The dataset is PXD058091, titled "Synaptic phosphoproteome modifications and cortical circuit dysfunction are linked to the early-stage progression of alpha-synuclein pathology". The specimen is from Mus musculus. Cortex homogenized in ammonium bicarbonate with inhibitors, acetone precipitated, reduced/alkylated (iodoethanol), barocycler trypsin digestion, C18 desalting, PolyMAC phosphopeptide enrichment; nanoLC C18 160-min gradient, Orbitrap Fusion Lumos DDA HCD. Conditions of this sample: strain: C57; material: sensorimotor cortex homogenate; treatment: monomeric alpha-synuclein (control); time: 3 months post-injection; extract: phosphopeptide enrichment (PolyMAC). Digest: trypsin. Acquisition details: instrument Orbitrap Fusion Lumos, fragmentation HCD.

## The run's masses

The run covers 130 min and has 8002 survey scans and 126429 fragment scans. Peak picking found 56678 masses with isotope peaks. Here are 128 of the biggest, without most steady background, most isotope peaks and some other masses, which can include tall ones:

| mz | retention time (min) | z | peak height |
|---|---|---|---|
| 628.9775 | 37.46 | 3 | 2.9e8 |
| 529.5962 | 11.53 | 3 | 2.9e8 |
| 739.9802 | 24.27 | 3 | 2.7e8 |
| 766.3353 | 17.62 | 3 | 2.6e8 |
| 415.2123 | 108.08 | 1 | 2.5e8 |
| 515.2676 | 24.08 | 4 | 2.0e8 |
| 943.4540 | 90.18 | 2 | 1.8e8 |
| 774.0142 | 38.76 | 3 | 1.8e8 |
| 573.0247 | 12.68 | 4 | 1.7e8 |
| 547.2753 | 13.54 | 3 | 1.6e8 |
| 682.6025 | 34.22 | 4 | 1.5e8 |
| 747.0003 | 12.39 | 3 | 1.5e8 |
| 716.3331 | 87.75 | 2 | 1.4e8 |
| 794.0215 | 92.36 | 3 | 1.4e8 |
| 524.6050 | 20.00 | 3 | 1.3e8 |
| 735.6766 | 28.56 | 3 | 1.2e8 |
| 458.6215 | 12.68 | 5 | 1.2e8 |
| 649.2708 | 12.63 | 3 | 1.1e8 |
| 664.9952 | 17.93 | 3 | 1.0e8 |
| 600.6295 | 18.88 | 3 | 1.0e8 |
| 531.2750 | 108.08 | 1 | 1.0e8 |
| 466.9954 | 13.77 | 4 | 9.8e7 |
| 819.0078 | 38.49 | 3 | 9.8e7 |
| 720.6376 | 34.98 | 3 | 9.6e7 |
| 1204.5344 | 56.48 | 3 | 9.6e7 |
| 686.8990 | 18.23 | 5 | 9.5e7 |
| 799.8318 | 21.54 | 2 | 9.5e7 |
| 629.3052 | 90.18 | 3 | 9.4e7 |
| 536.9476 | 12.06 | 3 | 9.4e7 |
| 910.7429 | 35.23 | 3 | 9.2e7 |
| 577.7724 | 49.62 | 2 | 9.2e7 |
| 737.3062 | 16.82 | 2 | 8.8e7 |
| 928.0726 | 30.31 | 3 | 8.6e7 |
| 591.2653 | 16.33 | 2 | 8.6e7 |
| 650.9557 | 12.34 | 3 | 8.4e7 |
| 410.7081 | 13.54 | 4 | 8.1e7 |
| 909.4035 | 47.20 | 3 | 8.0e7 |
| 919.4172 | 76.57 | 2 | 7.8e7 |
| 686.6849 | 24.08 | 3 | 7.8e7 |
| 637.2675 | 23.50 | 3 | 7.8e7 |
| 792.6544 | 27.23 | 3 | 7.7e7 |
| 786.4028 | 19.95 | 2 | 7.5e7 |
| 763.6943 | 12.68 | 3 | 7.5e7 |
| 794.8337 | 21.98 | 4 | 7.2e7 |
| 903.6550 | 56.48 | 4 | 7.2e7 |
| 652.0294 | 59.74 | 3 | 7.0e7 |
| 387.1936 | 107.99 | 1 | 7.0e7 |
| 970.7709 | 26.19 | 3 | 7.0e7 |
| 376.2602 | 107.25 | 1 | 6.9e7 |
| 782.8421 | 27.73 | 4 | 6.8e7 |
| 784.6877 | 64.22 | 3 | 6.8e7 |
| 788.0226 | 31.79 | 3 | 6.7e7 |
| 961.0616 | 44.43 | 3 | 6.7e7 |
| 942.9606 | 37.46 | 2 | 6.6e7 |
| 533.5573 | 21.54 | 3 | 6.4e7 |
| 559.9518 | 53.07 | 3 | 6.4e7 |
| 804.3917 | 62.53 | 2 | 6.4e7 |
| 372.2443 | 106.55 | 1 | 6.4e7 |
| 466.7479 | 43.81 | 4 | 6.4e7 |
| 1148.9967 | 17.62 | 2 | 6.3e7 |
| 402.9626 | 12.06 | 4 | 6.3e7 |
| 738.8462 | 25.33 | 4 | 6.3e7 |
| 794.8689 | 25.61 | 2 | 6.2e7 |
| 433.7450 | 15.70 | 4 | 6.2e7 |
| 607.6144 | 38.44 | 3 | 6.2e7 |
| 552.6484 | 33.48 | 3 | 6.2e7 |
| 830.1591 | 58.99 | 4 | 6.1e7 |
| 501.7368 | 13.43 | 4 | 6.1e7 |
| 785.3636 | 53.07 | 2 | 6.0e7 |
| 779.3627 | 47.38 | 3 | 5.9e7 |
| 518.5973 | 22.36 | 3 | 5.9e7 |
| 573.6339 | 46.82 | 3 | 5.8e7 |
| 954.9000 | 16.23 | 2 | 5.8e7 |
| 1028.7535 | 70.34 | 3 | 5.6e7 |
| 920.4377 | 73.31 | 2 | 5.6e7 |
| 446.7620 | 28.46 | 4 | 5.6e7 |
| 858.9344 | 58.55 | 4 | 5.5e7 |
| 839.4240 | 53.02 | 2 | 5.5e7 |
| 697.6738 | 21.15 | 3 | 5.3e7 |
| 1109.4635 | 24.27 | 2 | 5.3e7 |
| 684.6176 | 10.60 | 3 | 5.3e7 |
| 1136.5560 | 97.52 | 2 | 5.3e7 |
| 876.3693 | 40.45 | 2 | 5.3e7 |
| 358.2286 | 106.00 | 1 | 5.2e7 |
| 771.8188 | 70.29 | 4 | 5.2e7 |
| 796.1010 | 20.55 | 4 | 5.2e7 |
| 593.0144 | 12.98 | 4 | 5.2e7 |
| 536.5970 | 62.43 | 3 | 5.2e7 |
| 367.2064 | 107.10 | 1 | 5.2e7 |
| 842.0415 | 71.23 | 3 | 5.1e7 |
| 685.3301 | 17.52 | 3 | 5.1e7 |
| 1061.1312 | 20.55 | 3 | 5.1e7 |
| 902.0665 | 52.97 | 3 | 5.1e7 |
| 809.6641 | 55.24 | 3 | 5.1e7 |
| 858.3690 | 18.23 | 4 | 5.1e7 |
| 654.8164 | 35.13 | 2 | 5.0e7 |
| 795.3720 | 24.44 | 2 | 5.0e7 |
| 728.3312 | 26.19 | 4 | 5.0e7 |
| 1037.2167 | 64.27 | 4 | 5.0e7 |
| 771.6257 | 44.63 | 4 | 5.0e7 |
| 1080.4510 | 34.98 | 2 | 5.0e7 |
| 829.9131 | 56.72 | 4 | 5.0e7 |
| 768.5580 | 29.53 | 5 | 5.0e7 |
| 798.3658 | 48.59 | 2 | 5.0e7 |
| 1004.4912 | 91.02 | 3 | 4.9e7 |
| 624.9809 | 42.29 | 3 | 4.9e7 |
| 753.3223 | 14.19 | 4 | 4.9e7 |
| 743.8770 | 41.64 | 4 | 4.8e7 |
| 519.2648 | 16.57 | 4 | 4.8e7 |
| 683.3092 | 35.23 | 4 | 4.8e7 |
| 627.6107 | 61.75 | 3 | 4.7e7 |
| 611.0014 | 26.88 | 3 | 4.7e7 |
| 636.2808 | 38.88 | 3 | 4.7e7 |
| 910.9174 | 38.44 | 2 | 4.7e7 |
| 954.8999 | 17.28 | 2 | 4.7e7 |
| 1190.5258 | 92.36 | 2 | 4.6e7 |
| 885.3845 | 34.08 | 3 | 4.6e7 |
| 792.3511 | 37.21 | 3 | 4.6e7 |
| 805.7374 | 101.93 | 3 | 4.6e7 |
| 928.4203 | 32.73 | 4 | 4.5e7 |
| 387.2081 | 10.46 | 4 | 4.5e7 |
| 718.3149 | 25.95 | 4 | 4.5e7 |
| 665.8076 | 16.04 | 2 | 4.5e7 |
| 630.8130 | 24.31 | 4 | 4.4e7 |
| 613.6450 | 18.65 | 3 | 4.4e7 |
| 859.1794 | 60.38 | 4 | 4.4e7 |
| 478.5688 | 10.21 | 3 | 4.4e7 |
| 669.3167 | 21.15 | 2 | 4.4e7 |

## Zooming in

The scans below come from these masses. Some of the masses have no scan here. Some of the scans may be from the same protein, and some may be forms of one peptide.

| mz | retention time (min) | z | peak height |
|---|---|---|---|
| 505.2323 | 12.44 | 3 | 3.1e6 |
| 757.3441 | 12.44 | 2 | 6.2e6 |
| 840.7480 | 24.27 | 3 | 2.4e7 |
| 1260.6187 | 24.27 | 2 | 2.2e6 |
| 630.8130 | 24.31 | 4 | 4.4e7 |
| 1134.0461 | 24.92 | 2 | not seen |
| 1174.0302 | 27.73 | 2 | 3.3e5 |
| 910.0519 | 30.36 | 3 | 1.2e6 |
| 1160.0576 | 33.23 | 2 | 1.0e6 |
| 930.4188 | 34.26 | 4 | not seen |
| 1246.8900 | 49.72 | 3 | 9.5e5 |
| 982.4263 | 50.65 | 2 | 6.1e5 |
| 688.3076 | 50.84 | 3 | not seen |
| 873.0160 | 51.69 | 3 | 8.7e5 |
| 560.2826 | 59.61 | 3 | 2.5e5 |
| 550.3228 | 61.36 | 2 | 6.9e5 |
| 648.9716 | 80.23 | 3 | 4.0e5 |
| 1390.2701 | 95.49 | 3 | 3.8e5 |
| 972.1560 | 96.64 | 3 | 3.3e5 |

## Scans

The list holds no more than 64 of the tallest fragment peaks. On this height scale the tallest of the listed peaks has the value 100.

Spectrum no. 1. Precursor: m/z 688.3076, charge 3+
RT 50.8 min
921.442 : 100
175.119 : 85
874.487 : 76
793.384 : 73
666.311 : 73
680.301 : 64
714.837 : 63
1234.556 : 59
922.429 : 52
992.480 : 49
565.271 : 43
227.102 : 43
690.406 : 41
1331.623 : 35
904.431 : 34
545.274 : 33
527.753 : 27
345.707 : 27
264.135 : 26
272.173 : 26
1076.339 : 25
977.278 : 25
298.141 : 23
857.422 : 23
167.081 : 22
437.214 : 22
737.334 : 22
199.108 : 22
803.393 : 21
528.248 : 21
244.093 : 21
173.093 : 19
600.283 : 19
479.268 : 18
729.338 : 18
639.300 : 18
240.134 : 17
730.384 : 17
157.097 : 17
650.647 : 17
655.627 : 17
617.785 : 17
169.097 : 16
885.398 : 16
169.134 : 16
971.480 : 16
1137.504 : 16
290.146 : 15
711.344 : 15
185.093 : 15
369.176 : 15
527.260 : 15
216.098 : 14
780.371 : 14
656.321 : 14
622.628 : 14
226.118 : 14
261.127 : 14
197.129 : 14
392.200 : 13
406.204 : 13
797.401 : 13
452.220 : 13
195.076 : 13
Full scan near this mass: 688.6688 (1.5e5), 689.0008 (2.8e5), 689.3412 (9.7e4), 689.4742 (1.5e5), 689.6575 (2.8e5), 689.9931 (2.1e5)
Assignment: VPEAAS(ph)PPPSQGQHYFDR
Conf.: high, 99%
From: Beta-adducin (Add2, Q9QYB8)
Matched peaks: a2 at 169.134 | y1 at 175.119 | b2 at 197.129 | y2 at 290.146 | int. PEA at 298.141 | y5^2 at 369.176 | y3 at 437.214 | y4 at 600.283 | y10^2 at 617.785 | y11^2 at 666.311 | y12^2 at 714.837 | y5 at 737.334 | y7 at 922.429 | y9 at 1137.504 | y10 at 1234.556 | y11 at 1331.623

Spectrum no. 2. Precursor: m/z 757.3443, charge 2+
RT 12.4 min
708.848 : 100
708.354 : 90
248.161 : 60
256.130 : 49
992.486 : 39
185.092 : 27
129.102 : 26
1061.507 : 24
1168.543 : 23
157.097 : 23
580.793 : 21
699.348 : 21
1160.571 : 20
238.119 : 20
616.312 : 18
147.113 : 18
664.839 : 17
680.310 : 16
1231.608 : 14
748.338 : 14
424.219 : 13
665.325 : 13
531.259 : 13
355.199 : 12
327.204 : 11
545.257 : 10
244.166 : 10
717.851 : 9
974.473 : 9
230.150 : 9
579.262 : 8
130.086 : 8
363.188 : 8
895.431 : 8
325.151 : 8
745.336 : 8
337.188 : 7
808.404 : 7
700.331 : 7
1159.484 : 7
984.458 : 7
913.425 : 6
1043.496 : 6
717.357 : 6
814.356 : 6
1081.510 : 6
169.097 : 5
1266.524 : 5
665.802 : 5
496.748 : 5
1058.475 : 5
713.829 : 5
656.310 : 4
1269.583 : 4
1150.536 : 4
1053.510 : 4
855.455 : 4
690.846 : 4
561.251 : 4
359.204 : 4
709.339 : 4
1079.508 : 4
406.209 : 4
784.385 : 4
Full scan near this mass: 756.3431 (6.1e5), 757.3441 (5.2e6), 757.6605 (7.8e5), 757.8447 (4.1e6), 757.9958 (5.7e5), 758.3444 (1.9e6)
Assignment: SPAVS(ph)PSKTSEDTK
Conf.: high, 99%
From: Beta-adducin (Add2, Q9QYB8)
Matched peaks: y1-H2O at 129.102 | y1-NH3 at 130.086 | y1 at 147.113 | a2 at 157.097 | int. PA at 169.097 | b2 at 185.092 | y2-H2O at 230.150 | b3-H2O at 238.119 | y2 at 248.161 | b3 at 256.130 | a4 at 327.204 | b4-H2O at 337.188 | b4 at 355.199 | y3 at 363.188 | b5-H3PO4 at 424.219 | y9^2 at 496.748 | y10-H3PO4^2 at 531.259 | y5-H2O at 561.251 | y5 at 579.262 | y11-H3PO4^2 at 580.793 | y12-H3PO4^2 at 616.312 | y13-H3PO4^2 at 664.839 | y6 at 680.310 | precursor-H3PO4^2 at 708.354 | y13^2 at 713.829 | precursor-H2O^2 at 748.338 | y7 at 808.404 | y8 at 895.431 | y9-H2O at 974.473 | y9 at 992.486 | y10-H3PO4 at 1061.507 | y10 at 1159.484 | y11-H3PO4 at 1160.571 | b12-H3PO4 at 1168.543 | y12-H3PO4 at 1231.608 | b12 at 1266.524

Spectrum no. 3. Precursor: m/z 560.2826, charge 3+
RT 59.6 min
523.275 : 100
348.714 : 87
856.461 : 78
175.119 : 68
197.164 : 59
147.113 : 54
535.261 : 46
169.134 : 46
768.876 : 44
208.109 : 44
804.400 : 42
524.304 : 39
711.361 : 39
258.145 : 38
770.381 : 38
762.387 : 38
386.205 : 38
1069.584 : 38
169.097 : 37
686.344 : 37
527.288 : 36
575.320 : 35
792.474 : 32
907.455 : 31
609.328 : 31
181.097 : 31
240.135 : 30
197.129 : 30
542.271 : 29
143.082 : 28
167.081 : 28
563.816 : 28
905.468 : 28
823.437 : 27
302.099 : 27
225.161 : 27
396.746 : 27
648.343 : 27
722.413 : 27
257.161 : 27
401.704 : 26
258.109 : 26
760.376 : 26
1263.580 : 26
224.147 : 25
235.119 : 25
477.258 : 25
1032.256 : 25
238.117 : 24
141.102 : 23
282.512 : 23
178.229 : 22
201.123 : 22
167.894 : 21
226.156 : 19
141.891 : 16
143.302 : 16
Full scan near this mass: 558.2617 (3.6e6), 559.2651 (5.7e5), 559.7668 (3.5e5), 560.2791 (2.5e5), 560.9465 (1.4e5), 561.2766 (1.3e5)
Assignment: AADLRQDFNLMEQK
Conf.: high, 99%
From: Beta-adducin (Add2, Q9QYB8)
Matched peaks: b2 at 143.082 | y1 at 147.113 | y2-H2O at 257.161 | b3 at 258.109 | y2-NH3 at 258.145 | y3-H2O at 386.205 | b5 at 527.288 | y4 at 535.261 | y5 at 648.343 | y11^2 at 711.361 | y12-NH3^2 at 760.376 | y6 at 762.387 | y12^2 at 768.876 | b7 at 770.381 | y13^2 at 804.400

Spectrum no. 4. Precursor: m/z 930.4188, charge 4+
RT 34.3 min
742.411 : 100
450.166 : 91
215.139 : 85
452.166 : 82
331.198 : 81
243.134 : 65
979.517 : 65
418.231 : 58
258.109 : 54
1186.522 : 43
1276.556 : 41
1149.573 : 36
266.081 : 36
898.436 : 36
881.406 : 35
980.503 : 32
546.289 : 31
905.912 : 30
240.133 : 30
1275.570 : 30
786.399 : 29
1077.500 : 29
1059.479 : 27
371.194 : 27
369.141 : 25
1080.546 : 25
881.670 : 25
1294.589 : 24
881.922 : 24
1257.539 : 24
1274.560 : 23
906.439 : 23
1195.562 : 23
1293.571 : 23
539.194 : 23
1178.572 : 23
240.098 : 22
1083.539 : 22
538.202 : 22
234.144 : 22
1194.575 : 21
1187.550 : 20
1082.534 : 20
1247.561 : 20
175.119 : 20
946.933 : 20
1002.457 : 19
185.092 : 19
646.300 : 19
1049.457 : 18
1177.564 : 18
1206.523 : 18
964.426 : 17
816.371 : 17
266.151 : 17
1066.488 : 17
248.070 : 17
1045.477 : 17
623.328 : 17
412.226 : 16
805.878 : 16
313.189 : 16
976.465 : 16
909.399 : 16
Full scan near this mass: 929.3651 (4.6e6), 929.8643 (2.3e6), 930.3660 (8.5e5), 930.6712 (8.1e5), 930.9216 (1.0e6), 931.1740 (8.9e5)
Assignment: LEQEQEGEKDIATEKPGS(ph)PVKST(ph)PAS(ph)PVQSPSK
Conf.: low, 60%
Alternative assignments: LEQEQEGEKDIATEKPGS(ph)PVKS(ph)TPAS(ph)PVQSPSK (very low, 25%)
From: Beta-adducin (Add2, Q9QYB8)
Matched peaks under the best match: int. SP at 185.092 | a2 at 215.139 | y2 at 234.144 | int. EQ-H2O at 240.098 | b2 at 243.134 | int. EQ at 258.109 | y3-H2O at 313.189 | y3 at 331.198 | b3 at 371.194 | y4 at 418.231 | y5 at 546.289 | int. PGS(ph)PVK at 646.300 | y7 at 742.411 | y15-H3PO4^2 at 786.399 | y8 at 909.399 | y18-H3PO4^2 at 946.933 | b18-H3PO4^2 at 976.465 | y10-H3PO4 at 979.517 | y10-H2O at 1059.479 | y10 at 1077.500 | b21-H2O^2 at 1178.572 | b10 at 1186.522 | y12-H3PO4 at 1247.561

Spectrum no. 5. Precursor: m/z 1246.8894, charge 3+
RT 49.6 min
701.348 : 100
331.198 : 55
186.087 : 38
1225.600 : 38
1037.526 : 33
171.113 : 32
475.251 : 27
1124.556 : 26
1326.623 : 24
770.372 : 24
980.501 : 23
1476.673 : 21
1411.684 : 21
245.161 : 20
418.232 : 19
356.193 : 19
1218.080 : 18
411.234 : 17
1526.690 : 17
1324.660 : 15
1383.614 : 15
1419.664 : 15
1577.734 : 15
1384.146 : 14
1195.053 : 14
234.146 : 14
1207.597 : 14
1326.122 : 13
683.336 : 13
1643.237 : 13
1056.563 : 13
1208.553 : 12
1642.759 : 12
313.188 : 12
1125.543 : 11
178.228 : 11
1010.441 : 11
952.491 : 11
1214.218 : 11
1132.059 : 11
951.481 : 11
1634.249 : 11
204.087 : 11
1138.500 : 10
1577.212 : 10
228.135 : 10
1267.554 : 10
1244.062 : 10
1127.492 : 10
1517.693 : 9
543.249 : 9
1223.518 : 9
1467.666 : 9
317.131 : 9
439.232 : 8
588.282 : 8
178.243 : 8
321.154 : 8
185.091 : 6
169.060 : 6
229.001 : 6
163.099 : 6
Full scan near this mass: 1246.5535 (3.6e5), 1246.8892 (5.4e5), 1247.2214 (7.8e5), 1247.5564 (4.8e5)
Assignment: GLGQMTTNADTDGDSYKDKTESVTSGPLS(ph)PEGSPSK via the M+1 peak
Conf.: high, 99%
From: Beta-adducin (Add2, Q9QYB8)
Matched peaks: b2 at 171.113 | int. SP at 185.091 | int. GQ at 186.087 | b3 at 228.135 | y2 at 234.146 | y3-H2O at 313.188 | y3 at 331.198 | b4 at 356.193 | y4 at 418.232 | y5 at 475.251 | b6 at 588.282 | y7-H2O at 683.336 | y7 at 701.348 | y8-H3PO4 at 770.372 | y10-H3PO4 at 980.501 | y11-H3PO4 at 1037.526 | y12-H3PO4 at 1124.556 | y22-H3PO4^2 at 1132.059 | y24-H3PO4^2 at 1218.080 | y13-H3PO4 at 1225.600 | y26-H3PO4^2 at 1326.122 | y26-H3PO4^2 M+1 at 1326.623 | y30-H3PO4^2 at 1526.690 | y31-H3PO4^2 at 1577.212 | y32-H3PO4^2 at 1642.759

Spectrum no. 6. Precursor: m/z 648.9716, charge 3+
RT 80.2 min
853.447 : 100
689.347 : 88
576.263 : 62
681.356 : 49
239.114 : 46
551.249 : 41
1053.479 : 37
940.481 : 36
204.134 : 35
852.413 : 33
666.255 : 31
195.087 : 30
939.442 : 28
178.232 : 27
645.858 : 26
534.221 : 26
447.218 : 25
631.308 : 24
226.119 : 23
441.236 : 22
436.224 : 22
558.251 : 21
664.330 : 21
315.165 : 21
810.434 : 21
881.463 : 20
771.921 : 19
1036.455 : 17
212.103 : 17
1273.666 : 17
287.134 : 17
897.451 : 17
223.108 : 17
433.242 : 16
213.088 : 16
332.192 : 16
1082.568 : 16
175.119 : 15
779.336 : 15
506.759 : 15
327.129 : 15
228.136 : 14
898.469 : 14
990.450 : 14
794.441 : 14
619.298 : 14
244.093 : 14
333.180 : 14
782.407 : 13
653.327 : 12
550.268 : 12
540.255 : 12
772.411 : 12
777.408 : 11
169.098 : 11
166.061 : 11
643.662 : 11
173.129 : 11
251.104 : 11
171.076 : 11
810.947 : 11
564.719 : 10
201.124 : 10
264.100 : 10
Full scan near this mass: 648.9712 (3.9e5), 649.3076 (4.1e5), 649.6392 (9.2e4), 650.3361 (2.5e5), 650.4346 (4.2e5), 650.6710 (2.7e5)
Assignment: QLT(ph)QDLLNSYIENEGK
Conf.: high, 98%
From: Heat shock 70 kDa protein 4L (Hspa4l, P48722)
Matched peaks: y2 at 204.134 | y3-H2O at 315.165 | y3 at 333.180 | y4 at 447.218 | y5-H2O at 558.251 | y5 at 576.263 | b5 at 666.255 | b6-H3PO4 at 681.356 | y6 at 689.347 | b6 at 779.336 | b7-H3PO4 at 794.441 | y7 at 852.413 | y8 at 939.442 | y9-NH3 at 1036.455 | y9 at 1053.479

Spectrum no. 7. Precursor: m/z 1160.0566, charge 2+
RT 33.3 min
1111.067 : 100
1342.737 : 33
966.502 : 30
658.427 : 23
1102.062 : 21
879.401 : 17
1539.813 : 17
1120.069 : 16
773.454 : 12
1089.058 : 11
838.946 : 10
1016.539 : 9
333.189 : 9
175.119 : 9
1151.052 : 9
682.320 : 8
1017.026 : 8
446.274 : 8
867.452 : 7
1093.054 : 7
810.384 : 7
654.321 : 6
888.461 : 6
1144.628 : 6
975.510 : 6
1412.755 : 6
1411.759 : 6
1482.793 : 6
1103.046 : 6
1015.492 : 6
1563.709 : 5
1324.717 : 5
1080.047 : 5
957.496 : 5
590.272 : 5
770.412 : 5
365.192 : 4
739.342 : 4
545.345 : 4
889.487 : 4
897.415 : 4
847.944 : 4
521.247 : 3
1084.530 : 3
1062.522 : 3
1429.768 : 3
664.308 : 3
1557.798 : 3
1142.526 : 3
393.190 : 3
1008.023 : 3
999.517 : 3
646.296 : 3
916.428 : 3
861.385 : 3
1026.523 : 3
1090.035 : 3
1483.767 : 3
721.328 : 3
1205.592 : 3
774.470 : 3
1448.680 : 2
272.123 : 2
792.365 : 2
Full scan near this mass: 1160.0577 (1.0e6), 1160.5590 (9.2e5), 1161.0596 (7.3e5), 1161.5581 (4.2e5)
Assignment: TSTPTGHGAS(ph)PTKQDDLVISAR
Conf.: high, 98%
From: Diacylglycerol lipase-alpha (Dagla, Q6WQJ1)
Matched peaks: y1 at 175.119 | b3-H2O at 272.123 | y3 at 333.189 | int. PTGH at 393.190 | y4 at 446.274 | int. PTGHGA at 521.247 | y5 at 545.345 | a7 at 654.321 | y6 at 658.427 | b7-H2O at 664.308 | b7 at 682.320 | b8-H2O at 721.328 | b8 at 739.342 | y15-H3PO4^2 at 770.412 | y7 at 773.454 | b9-H2O at 792.365 | b9 at 810.384 | y16-H3PO4^2 at 838.946 | y17-H3PO4^2 at 867.452 | b10-H3PO4 at 879.401 | y17^2 at 916.428 | y19-H3PO4^2 at 966.502 | y9-NH3 at 999.517 | y19^2 at 1015.492 | y9 at 1016.539 | y20-H3PO4^2 at 1017.026 | precursor-H3PO4^2 at 1111.067 | y10 at 1144.628 | precursor-H2O^2 at 1151.052 | b13-H3PO4 at 1205.592 | y12-H2O at 1324.717 | y12 at 1342.737 | y13-H3PO4 at 1411.759 | y13-H3PO4 M+1 at 1412.755 | b15-H3PO4 at 1448.680 | y14-H3PO4 at 1482.793 | y15-H3PO4 at 1539.813 | b16-H3PO4 at 1563.709

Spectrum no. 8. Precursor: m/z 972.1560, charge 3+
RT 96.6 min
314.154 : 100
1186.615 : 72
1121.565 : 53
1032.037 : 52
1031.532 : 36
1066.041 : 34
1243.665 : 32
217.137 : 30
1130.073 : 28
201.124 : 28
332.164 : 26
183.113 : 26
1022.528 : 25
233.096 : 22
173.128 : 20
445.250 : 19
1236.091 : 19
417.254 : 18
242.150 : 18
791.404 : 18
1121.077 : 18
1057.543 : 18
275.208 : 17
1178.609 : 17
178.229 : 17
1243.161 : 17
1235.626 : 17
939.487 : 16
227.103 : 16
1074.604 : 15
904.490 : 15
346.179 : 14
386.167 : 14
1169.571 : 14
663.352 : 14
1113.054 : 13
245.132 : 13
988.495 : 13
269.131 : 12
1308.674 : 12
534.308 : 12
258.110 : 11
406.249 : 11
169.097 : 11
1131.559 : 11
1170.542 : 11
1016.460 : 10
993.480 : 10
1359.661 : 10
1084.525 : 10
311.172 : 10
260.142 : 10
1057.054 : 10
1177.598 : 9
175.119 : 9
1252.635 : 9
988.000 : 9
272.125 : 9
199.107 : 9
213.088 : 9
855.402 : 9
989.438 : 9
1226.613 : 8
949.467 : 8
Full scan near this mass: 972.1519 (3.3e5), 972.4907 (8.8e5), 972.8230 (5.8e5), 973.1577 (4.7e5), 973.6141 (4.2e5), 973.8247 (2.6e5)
Assignment: VTMILQS(ph)PSFREELEGLIQEQMKK
Conf.: fairly high, 90%
Alternative assignments: VTMILQSPS(ph)FREELEGLIQEQMKK (very low, 5%)
From: Beta-adducin (Add2, Q9QYB8)
Matched peaks under the best match: a2 at 173.128 | b2-H2O at 183.113 | b2 at 201.124 | int. MI-CO at 217.137 | int. TM at 233.096 | int. LQ at 242.150 | int. MI at 245.132 | int. QE at 258.110 | int. MK at 260.142 | y2 at 275.208 | b3-H2O at 314.154 | b3 at 332.164 | int. TMI at 346.179 | int. QEQ at 386.167 | y3 at 406.249 | a4 at 417.254 | b4 at 445.250 | y4 at 534.308 | y5 at 663.352 | y6 at 791.404 | y7 at 904.490 | y15^2 at 939.487 | y17-H2O^2 at 1022.528 | y17^2 at 1031.532 | y17^2 M+1 at 1032.037 | y18-H3PO4^2 at 1066.041 | y9 at 1074.604 | y19-H3PO4^2 at 1130.073 | y19-NH3^2 at 1170.542 | y10-NH3 at 1186.615 | y20-H2O^2 at 1226.613 | y21-H3PO4^2 at 1243.161 | y21-H3PO4^2 M+1 at 1243.665 | y22-H3PO4^2 at 1308.674

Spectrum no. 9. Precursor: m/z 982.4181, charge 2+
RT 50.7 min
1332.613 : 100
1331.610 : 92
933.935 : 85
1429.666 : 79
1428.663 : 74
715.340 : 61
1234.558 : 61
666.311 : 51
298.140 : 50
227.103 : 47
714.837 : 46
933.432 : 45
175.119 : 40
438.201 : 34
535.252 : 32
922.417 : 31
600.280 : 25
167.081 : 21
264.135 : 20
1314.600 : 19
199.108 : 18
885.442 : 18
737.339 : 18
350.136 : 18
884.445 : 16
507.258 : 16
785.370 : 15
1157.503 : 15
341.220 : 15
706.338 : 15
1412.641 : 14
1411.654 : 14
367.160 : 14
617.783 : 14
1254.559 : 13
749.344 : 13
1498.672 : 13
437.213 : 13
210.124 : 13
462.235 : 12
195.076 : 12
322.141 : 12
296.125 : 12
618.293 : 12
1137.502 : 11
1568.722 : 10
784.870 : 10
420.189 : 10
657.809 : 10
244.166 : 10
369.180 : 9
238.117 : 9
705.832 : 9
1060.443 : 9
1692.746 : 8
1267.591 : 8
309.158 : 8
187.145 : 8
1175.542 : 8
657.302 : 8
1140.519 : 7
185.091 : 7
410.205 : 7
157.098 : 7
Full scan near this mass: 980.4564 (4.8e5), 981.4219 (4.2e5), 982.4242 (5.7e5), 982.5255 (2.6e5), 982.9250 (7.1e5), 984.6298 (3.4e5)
Against scan 1, this peptide measures about 99.08 Da lighter. Recurring here: scan 1's y5, y7, y9, y10, y10^2, y11, y11^2 and y12^2.
Assignment: PEAAS(ph)PPPSQGQHYFDR
Conf.: high, 99%
From: Beta-adducin (Add2, Q9QYB8)
Matched peaks: int. PS-CO at 157.098 | int. PS-H2O at 167.081 | y1 at 175.119 | int. PS at 185.091 | a2 at 199.108 | b2 at 227.103 | b3 at 298.140 | b4 at 369.180 | int. PPSQ at 410.205 | y3-NH3 at 420.189 | y3 at 437.213 | b5-H3PO4 at 438.201 | int. PPPSQ at 507.258 | b6-H3PO4 at 535.252 | y4 at 600.280 | y10^2 at 617.783 | y11-H2O^2 at 657.302 | y11-H2O^2 M+1 at 657.809 | y11^2 at 666.311 | y12-H2O^2 at 705.832 | y12-H2O^2 M+1 at 706.338 | y12^2 at 714.837 | y12^2 M+1 at 715.340 | y5 at 737.339 | y13-H3PO4^2 at 749.344 | y14-H3PO4^2 at 784.870 | y14-H3PO4^2 M+1 at 785.370 | y7 at 922.417 | precursor-H3PO4^2 at 933.432 | precursor-H3PO4^2 M+1 at 933.935 | y9 at 1137.502 | y10 at 1234.558 | y11-NH3 at 1314.600 | y11 at 1331.610 | y11 M+1 at 1332.613 | y12-NH3 at 1411.654 | y12 at 1428.663 | b14-H3PO4 at 1429.666 | y14-H3PO4 at 1568.722

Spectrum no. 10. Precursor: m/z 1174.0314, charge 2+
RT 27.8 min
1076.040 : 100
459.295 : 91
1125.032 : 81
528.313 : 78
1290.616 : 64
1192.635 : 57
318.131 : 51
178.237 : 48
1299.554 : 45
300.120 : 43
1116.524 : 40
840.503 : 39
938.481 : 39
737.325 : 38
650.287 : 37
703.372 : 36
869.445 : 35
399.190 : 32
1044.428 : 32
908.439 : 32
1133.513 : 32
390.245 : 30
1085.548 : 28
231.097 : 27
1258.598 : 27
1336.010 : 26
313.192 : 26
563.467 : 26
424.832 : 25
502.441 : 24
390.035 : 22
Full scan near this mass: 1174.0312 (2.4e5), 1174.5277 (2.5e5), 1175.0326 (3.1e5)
Assignment: TESVTSGPLSPEGS(ph)PSKS(ph)PSKK
Conf.: fairly high, 85%
From: Beta-adducin (Add2, Q9QYB8)
Matched peaks: b2 at 231.097 | b3-H2O at 300.120 | b3 at 318.131 | b4-H2O at 399.190 | y4 at 459.295 | y5-H3PO4 at 528.313 | y8-H3PO4 at 840.503 | y8 at 938.481 | precursor-H3PO4^2 at 1125.032 | y12-H3PO4 at 1290.616

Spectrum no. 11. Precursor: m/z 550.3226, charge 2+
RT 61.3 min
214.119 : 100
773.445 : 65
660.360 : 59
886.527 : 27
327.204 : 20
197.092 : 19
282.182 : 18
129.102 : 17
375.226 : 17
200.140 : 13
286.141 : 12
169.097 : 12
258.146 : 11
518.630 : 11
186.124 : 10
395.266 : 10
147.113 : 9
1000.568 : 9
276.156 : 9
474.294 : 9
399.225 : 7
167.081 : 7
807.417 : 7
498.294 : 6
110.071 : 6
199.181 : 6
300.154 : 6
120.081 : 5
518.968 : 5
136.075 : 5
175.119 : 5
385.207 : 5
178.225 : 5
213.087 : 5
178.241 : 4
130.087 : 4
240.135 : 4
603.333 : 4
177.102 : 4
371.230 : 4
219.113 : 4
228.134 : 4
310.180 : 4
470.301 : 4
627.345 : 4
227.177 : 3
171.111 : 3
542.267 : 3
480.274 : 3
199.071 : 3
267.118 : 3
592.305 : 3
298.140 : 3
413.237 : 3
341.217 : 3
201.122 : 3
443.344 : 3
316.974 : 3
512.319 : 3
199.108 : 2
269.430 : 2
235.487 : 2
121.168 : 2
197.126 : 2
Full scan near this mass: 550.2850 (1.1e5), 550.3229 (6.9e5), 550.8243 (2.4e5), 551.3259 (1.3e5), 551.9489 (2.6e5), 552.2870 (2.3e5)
Assignment: VNILGEVVEK
Conf.: high, 99%
From: Beta-adducin (Add2, Q9QYB8)
Matched peaks: y1-H2O at 129.102 | y1-NH3 at 130.087 | y1 at 147.113 | int. LG at 171.111 | a2 at 186.124 | b2-NH3 at 197.092 | int. IL-CO at 199.181 | int. NI-CO at 200.140 | b2 at 214.119 | int. IL at 227.177 | int. NI at 228.134 | y2-H2O at 258.146 | y2 at 276.156 | int. GEV at 286.141 | int. LGE at 300.154 | b3-NH3 at 310.180 | b3 at 327.204 | int. NIL at 341.217 | y3 at 375.226 | int. GEVV at 385.207 | int. LGEV at 399.225 | y4 at 474.294 | y5 at 603.333 | y6 at 660.360 | y7 at 773.445 | y8 at 886.527 | y9 at 1000.568

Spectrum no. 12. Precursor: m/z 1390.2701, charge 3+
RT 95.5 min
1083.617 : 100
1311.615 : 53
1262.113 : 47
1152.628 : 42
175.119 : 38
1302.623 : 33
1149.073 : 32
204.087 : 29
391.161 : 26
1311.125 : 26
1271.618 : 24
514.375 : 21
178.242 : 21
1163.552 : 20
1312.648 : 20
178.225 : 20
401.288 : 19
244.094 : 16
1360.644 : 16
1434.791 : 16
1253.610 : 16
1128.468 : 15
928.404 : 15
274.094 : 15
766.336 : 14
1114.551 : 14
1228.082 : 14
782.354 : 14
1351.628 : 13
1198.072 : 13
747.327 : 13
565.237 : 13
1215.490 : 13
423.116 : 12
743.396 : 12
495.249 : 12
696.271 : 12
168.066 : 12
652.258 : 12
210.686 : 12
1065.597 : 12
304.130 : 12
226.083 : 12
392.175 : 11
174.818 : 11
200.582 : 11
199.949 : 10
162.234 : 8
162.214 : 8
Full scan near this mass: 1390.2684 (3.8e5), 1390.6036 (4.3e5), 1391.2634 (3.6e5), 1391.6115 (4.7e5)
Assignment: SSSFQDLYC(cam)MMVPES(ph)PTSDYTEGPKS(ph)PSQQEILLR via the M+1 peak
Conf.: fairly high, 85%
From: Diacylglycerol lipase-alpha (Dagla, Q6WQJ1)
Matched peaks: y1 at 175.119 | b3-H2O at 244.094 | b4-H2O at 391.161 | y3 at 401.288 | int. C(cam)MM at 423.116 | y4 at 514.375 | b6 at 652.258 | b7-H2O at 747.327 | b8 at 928.404 | y9-H2O at 1065.597 | y9 at 1083.617 | y20-H3PO4^2 at 1114.551 | y10-H3PO4 at 1152.628 | y20^2 at 1163.552 | y21-H3PO4^2 at 1198.072 | y23-H3PO4^2 at 1311.125 | y23-H3PO4^2 M+1 at 1311.615 | y24-H3PO4^2 at 1360.644 | y13-H3PO4 at 1434.791

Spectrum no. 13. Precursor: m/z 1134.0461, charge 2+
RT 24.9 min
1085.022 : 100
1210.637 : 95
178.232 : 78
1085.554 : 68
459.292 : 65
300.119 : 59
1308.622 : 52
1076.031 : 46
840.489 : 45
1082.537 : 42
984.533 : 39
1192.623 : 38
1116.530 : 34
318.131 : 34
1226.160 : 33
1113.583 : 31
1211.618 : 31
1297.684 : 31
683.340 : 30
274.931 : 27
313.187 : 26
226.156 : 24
Assignment: TESVTSGPLSPEGSPSKS(ph)PSKK
Conf.: medium, 75%
Alternative assignments: TESVTSGPLSPEGSPS(ph)KSPSKK (very low, 10%)
From: Beta-adducin (Add2, Q9QYB8)
Matched peaks under the best match: b3-H2O at 300.119 | int. PSK at 313.187 | b3 at 318.131 | y4 at 459.292 | y8-H3PO4 at 840.489 | y10-H3PO4 at 984.533 | y10 at 1082.537 | y11-H3PO4 at 1113.583 | y12-H3PO4 at 1210.637 | y13-H3PO4 at 1297.684 | y12 at 1308.622

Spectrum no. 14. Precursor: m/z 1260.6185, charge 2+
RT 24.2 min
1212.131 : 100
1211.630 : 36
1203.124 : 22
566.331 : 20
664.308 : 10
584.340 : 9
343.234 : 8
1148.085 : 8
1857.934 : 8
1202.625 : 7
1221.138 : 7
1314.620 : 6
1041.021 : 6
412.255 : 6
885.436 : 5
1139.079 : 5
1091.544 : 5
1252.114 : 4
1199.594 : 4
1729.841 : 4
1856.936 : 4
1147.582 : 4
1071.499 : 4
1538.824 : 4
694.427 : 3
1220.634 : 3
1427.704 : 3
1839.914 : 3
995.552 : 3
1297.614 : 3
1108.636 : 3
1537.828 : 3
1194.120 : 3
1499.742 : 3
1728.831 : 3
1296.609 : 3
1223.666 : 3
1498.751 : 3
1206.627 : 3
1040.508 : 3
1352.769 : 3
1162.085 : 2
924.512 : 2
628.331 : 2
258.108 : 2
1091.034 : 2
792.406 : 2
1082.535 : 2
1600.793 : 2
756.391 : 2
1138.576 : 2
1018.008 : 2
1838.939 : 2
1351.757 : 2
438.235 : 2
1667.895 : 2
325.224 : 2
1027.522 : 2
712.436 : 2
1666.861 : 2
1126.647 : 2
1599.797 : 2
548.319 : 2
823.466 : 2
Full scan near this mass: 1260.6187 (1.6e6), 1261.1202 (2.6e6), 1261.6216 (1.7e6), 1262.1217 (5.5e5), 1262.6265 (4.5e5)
Assignment: KLEQEQEGEKDIATEKPGS(ph)PVK
Conf.: high, 99%
From: Beta-adducin (Add2, Q9QYB8)
Matched peaks: int. EQ at 258.108 | y3-H2O at 325.224 | y3 at 343.234 | y4-H3PO4 at 412.255 | y6-H3PO4 at 566.331 | b5 at 628.331 | y6 at 664.308 | y7-H3PO4 at 694.427 | b6 at 756.391 | y7 at 792.406 | y8-H3PO4 at 823.466 | b7 at 885.436 | y9-H3PO4 at 924.512 | y10-H3PO4 at 995.552 | b19-H3PO4^2 at 1040.508 | b9 at 1071.499 | y20-H3PO4^2 at 1091.034 | y20-H3PO4^2 M+1 at 1091.544 | y11-H3PO4 at 1108.636 | b21-H3PO4^2 at 1138.576 | b21-H3PO4^2 M+1 at 1139.079 | y21-H3PO4^2 at 1147.582 | y21-H3PO4^2 M+1 at 1148.085 | b10 at 1199.594 | y11 at 1206.627 | precursor-H3PO4^2 at 1211.630 | precursor-H3PO4^2 M+1 at 1212.131 | y12-H3PO4 at 1223.666 | precursor-NH3^2 at 1252.114 | b11-H2O at 1296.609 | b11-H2O M+1 at 1297.614 | b11 at 1314.620 | y13-H3PO4 at 1351.757 | y13-H3PO4 M+1 at 1352.769 | b12 at 1427.704 | b13 at 1498.751 | b13 M+1 at 1499.742 | y15-H3PO4 at 1537.828 | y15-H3PO4 M+1 at 1538.824 | b14 at 1599.797 | b14 M+1 at 1600.793 | y16-H3PO4 at 1666.861 | b15 at 1728.831 | b15 M+1 at 1729.841 | b16-H2O at 1838.939 | b16-NH3 at 1839.914 | b16 at 1856.936 | b16 M+1 at 1857.934

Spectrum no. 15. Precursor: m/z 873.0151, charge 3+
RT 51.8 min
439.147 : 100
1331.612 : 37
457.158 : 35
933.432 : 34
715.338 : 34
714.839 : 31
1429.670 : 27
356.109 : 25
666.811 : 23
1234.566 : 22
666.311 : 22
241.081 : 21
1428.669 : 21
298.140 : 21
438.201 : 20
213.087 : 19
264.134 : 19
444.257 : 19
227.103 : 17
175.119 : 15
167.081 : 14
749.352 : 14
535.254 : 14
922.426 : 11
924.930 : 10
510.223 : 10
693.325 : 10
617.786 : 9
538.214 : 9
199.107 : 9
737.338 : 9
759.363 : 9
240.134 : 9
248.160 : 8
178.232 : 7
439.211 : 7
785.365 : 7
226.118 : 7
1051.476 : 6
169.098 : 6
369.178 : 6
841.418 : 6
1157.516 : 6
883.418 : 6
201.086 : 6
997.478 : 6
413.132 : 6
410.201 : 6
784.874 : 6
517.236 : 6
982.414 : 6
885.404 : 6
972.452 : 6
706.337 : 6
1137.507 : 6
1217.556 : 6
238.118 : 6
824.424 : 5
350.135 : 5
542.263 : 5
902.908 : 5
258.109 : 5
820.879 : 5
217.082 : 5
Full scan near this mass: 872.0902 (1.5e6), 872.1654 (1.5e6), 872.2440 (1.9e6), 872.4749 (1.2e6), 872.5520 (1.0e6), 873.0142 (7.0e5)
Relative to scan 1, the neutral mass is about 554.12 Da heavier. The peaks in common include that scan's y5^2, y7, y9, y10, y10^2, y11, y11^2 and y12^2.
Assignment: (ac)-S(ph)EDTVPEAAS(ph)PPPSQGQHYFDR
Conf.: fairly high, 95%
From: Beta-adducin (Add2, Q9QYB8)
Matched peaks: y1 at 175.119 | b2-H3PO4 at 241.081 | int. PEA at 298.140 | b3-H3PO4 at 356.109 | y5^2 at 369.178 | int. PPSQ at 410.201 | b4-H3PO4 at 457.158 | y8-NH3^2 at 517.236 | y10^2 at 617.786 | y11^2 at 666.311 | y11^2 M+1 at 666.811 | y12-NH3^2 at 706.337 | y12^2 at 714.839 | y12^2 M+1 at 715.338 | y5 at 737.338 | y13-H3PO4^2 at 749.352 | y14-H3PO4^2 at 784.874 | y7 at 922.426 | y17-H3PO4^2 at 933.432 | y17^2 at 982.414 | y9 at 1137.507 | y10-NH3 at 1217.556 | y10 at 1234.566 | y11 at 1331.612 | y12 at 1428.669 | y12 M+1 at 1429.670

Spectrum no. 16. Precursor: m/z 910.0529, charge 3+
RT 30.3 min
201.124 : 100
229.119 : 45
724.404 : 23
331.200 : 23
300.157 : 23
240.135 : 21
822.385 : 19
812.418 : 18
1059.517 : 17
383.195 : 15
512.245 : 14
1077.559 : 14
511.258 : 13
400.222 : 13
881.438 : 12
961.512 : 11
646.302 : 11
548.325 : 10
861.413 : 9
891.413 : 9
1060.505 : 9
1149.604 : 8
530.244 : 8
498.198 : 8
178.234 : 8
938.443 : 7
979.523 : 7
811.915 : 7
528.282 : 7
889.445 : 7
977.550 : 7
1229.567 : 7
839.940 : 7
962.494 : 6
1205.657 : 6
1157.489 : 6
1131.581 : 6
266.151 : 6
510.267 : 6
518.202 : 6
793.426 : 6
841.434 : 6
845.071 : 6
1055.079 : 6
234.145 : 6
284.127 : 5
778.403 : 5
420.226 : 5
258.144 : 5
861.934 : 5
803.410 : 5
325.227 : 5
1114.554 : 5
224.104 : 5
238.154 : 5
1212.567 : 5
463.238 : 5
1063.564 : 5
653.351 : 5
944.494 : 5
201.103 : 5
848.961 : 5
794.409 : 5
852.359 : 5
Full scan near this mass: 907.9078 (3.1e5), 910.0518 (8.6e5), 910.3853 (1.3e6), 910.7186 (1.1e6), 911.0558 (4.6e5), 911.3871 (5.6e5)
Assignment: DIATEKPGS(ph)PVKS(ph)T(ph)PASPVQS(ph)PSK
Conf.: low, 50%
Alternative assignments: DIATEKPGS(ph)PVKST(ph)PAS(ph)PVQS(ph)PSK (very low, 30%); DIATEKPGS(ph)PVKS(ph)TPAS(ph)PVQS(ph)PSK (very low, 15%)
From: Beta-adducin (Add2, Q9QYB8)
Matched peaks under the best match: a2 at 201.124 | b2 at 229.119 | y2 at 234.145 | int. EK-H2O at 240.135 | int. EK at 258.144 | b3 at 300.157 | int. PVK at 325.227 | y3 at 331.200 | b4-H2O at 383.195 | y4-H3PO4 at 400.222 | y4 at 498.198 | int. PGS(ph)PV at 518.202 | y5-H3PO4 at 528.282 | b5 at 530.244 | int. PGS(ph)PVK at 646.302 | y7-H3PO4 at 724.404 | b8-H2O at 794.409 | b8 at 812.418 | y7 at 822.385 | b9-H3PO4 at 881.438 | y10-H3PO4 at 979.523 | b11-H3PO4 at 1077.559 | b12-H3PO4 at 1205.657

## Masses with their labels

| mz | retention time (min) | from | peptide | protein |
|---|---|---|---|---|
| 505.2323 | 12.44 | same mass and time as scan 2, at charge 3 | SPAVS(ph)PSKTSEDTK | Add2 |
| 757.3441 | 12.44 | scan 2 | SPAVS(ph)PSKTSEDTK | Add2 |
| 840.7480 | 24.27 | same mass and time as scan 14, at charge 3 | KLEQEQEGEKDIATEKPGS(ph)PVK | Add2 |
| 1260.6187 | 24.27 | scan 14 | KLEQEQEGEKDIATEKPGS(ph)PVK | Add2 |
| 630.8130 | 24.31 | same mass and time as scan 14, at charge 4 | KLEQEQEGEKDIATEKPGS(ph)PVK | Add2 |
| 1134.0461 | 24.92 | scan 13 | TESVTSGPLSPEGSPSKS(ph)PSKK (site uncertain) | Add2 |
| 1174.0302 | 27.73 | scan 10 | TESVTSGPLSPEGS(ph)PSKS(ph)PSKK | Add2 |
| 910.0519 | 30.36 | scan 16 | DIATEKPGS(ph)PVKS(ph)T(ph)PASPVQS(ph)PSK (site uncertain) | Add2 |
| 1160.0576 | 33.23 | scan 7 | TSTPTGHGAS(ph)PTKQDDLVISAR | Dagla |
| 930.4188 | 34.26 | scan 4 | LEQEQEGEKDIATEKPGS(ph)PVKST(ph)PAS(ph)PVQSPSK (site uncertain) | Add2 |
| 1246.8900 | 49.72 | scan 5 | GLGQMTTNADTDGDSYKDKTESVTSGPLS(ph)PEGSPSK via the M+1 peak | Add2 |
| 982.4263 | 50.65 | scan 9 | PEAAS(ph)PPPSQGQHYFDR | Add2 |
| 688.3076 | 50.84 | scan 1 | VPEAAS(ph)PPPSQGQHYFDR | Add2 |
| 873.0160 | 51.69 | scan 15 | (ac)-S(ph)EDTVPEAAS(ph)PPPSQGQHYFDR | Add2 |
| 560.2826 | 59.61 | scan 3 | AADLRQDFNLMEQK | Add2 |
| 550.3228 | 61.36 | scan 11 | VNILGEVVEK | Add2 |
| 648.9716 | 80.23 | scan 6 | QLT(ph)QDLLNSYIENEGK | Hspa4l |
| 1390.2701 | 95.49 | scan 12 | SSSFQDLYC(cam)MMVPES(ph)PTSDYTEGPKS(ph)PSQQEILLR via the M+1 peak | Dagla |
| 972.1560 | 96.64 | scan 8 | VTMILQS(ph)PSFREELEGLIQEQMKK (site uncertain) | Add2 |

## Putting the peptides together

- Scans 1, 2, 3, 4, 5, 8, 9, 10, 11, 13, 14, 15 and 16: 12 peptides of Beta-adducin (Add2, Q9QYB8). These scans cover residues 2-23, 38-51, 54-77, 188-197, 576-609, 614-627 and 664-704 of its 725 residues.
- Scans 7 and 12: 2 peptides of Diacylglycerol lipase-alpha (Dagla, Q6WQJ1). These scans cover residues 929-963 and 1023-1044 of its 1044 residues.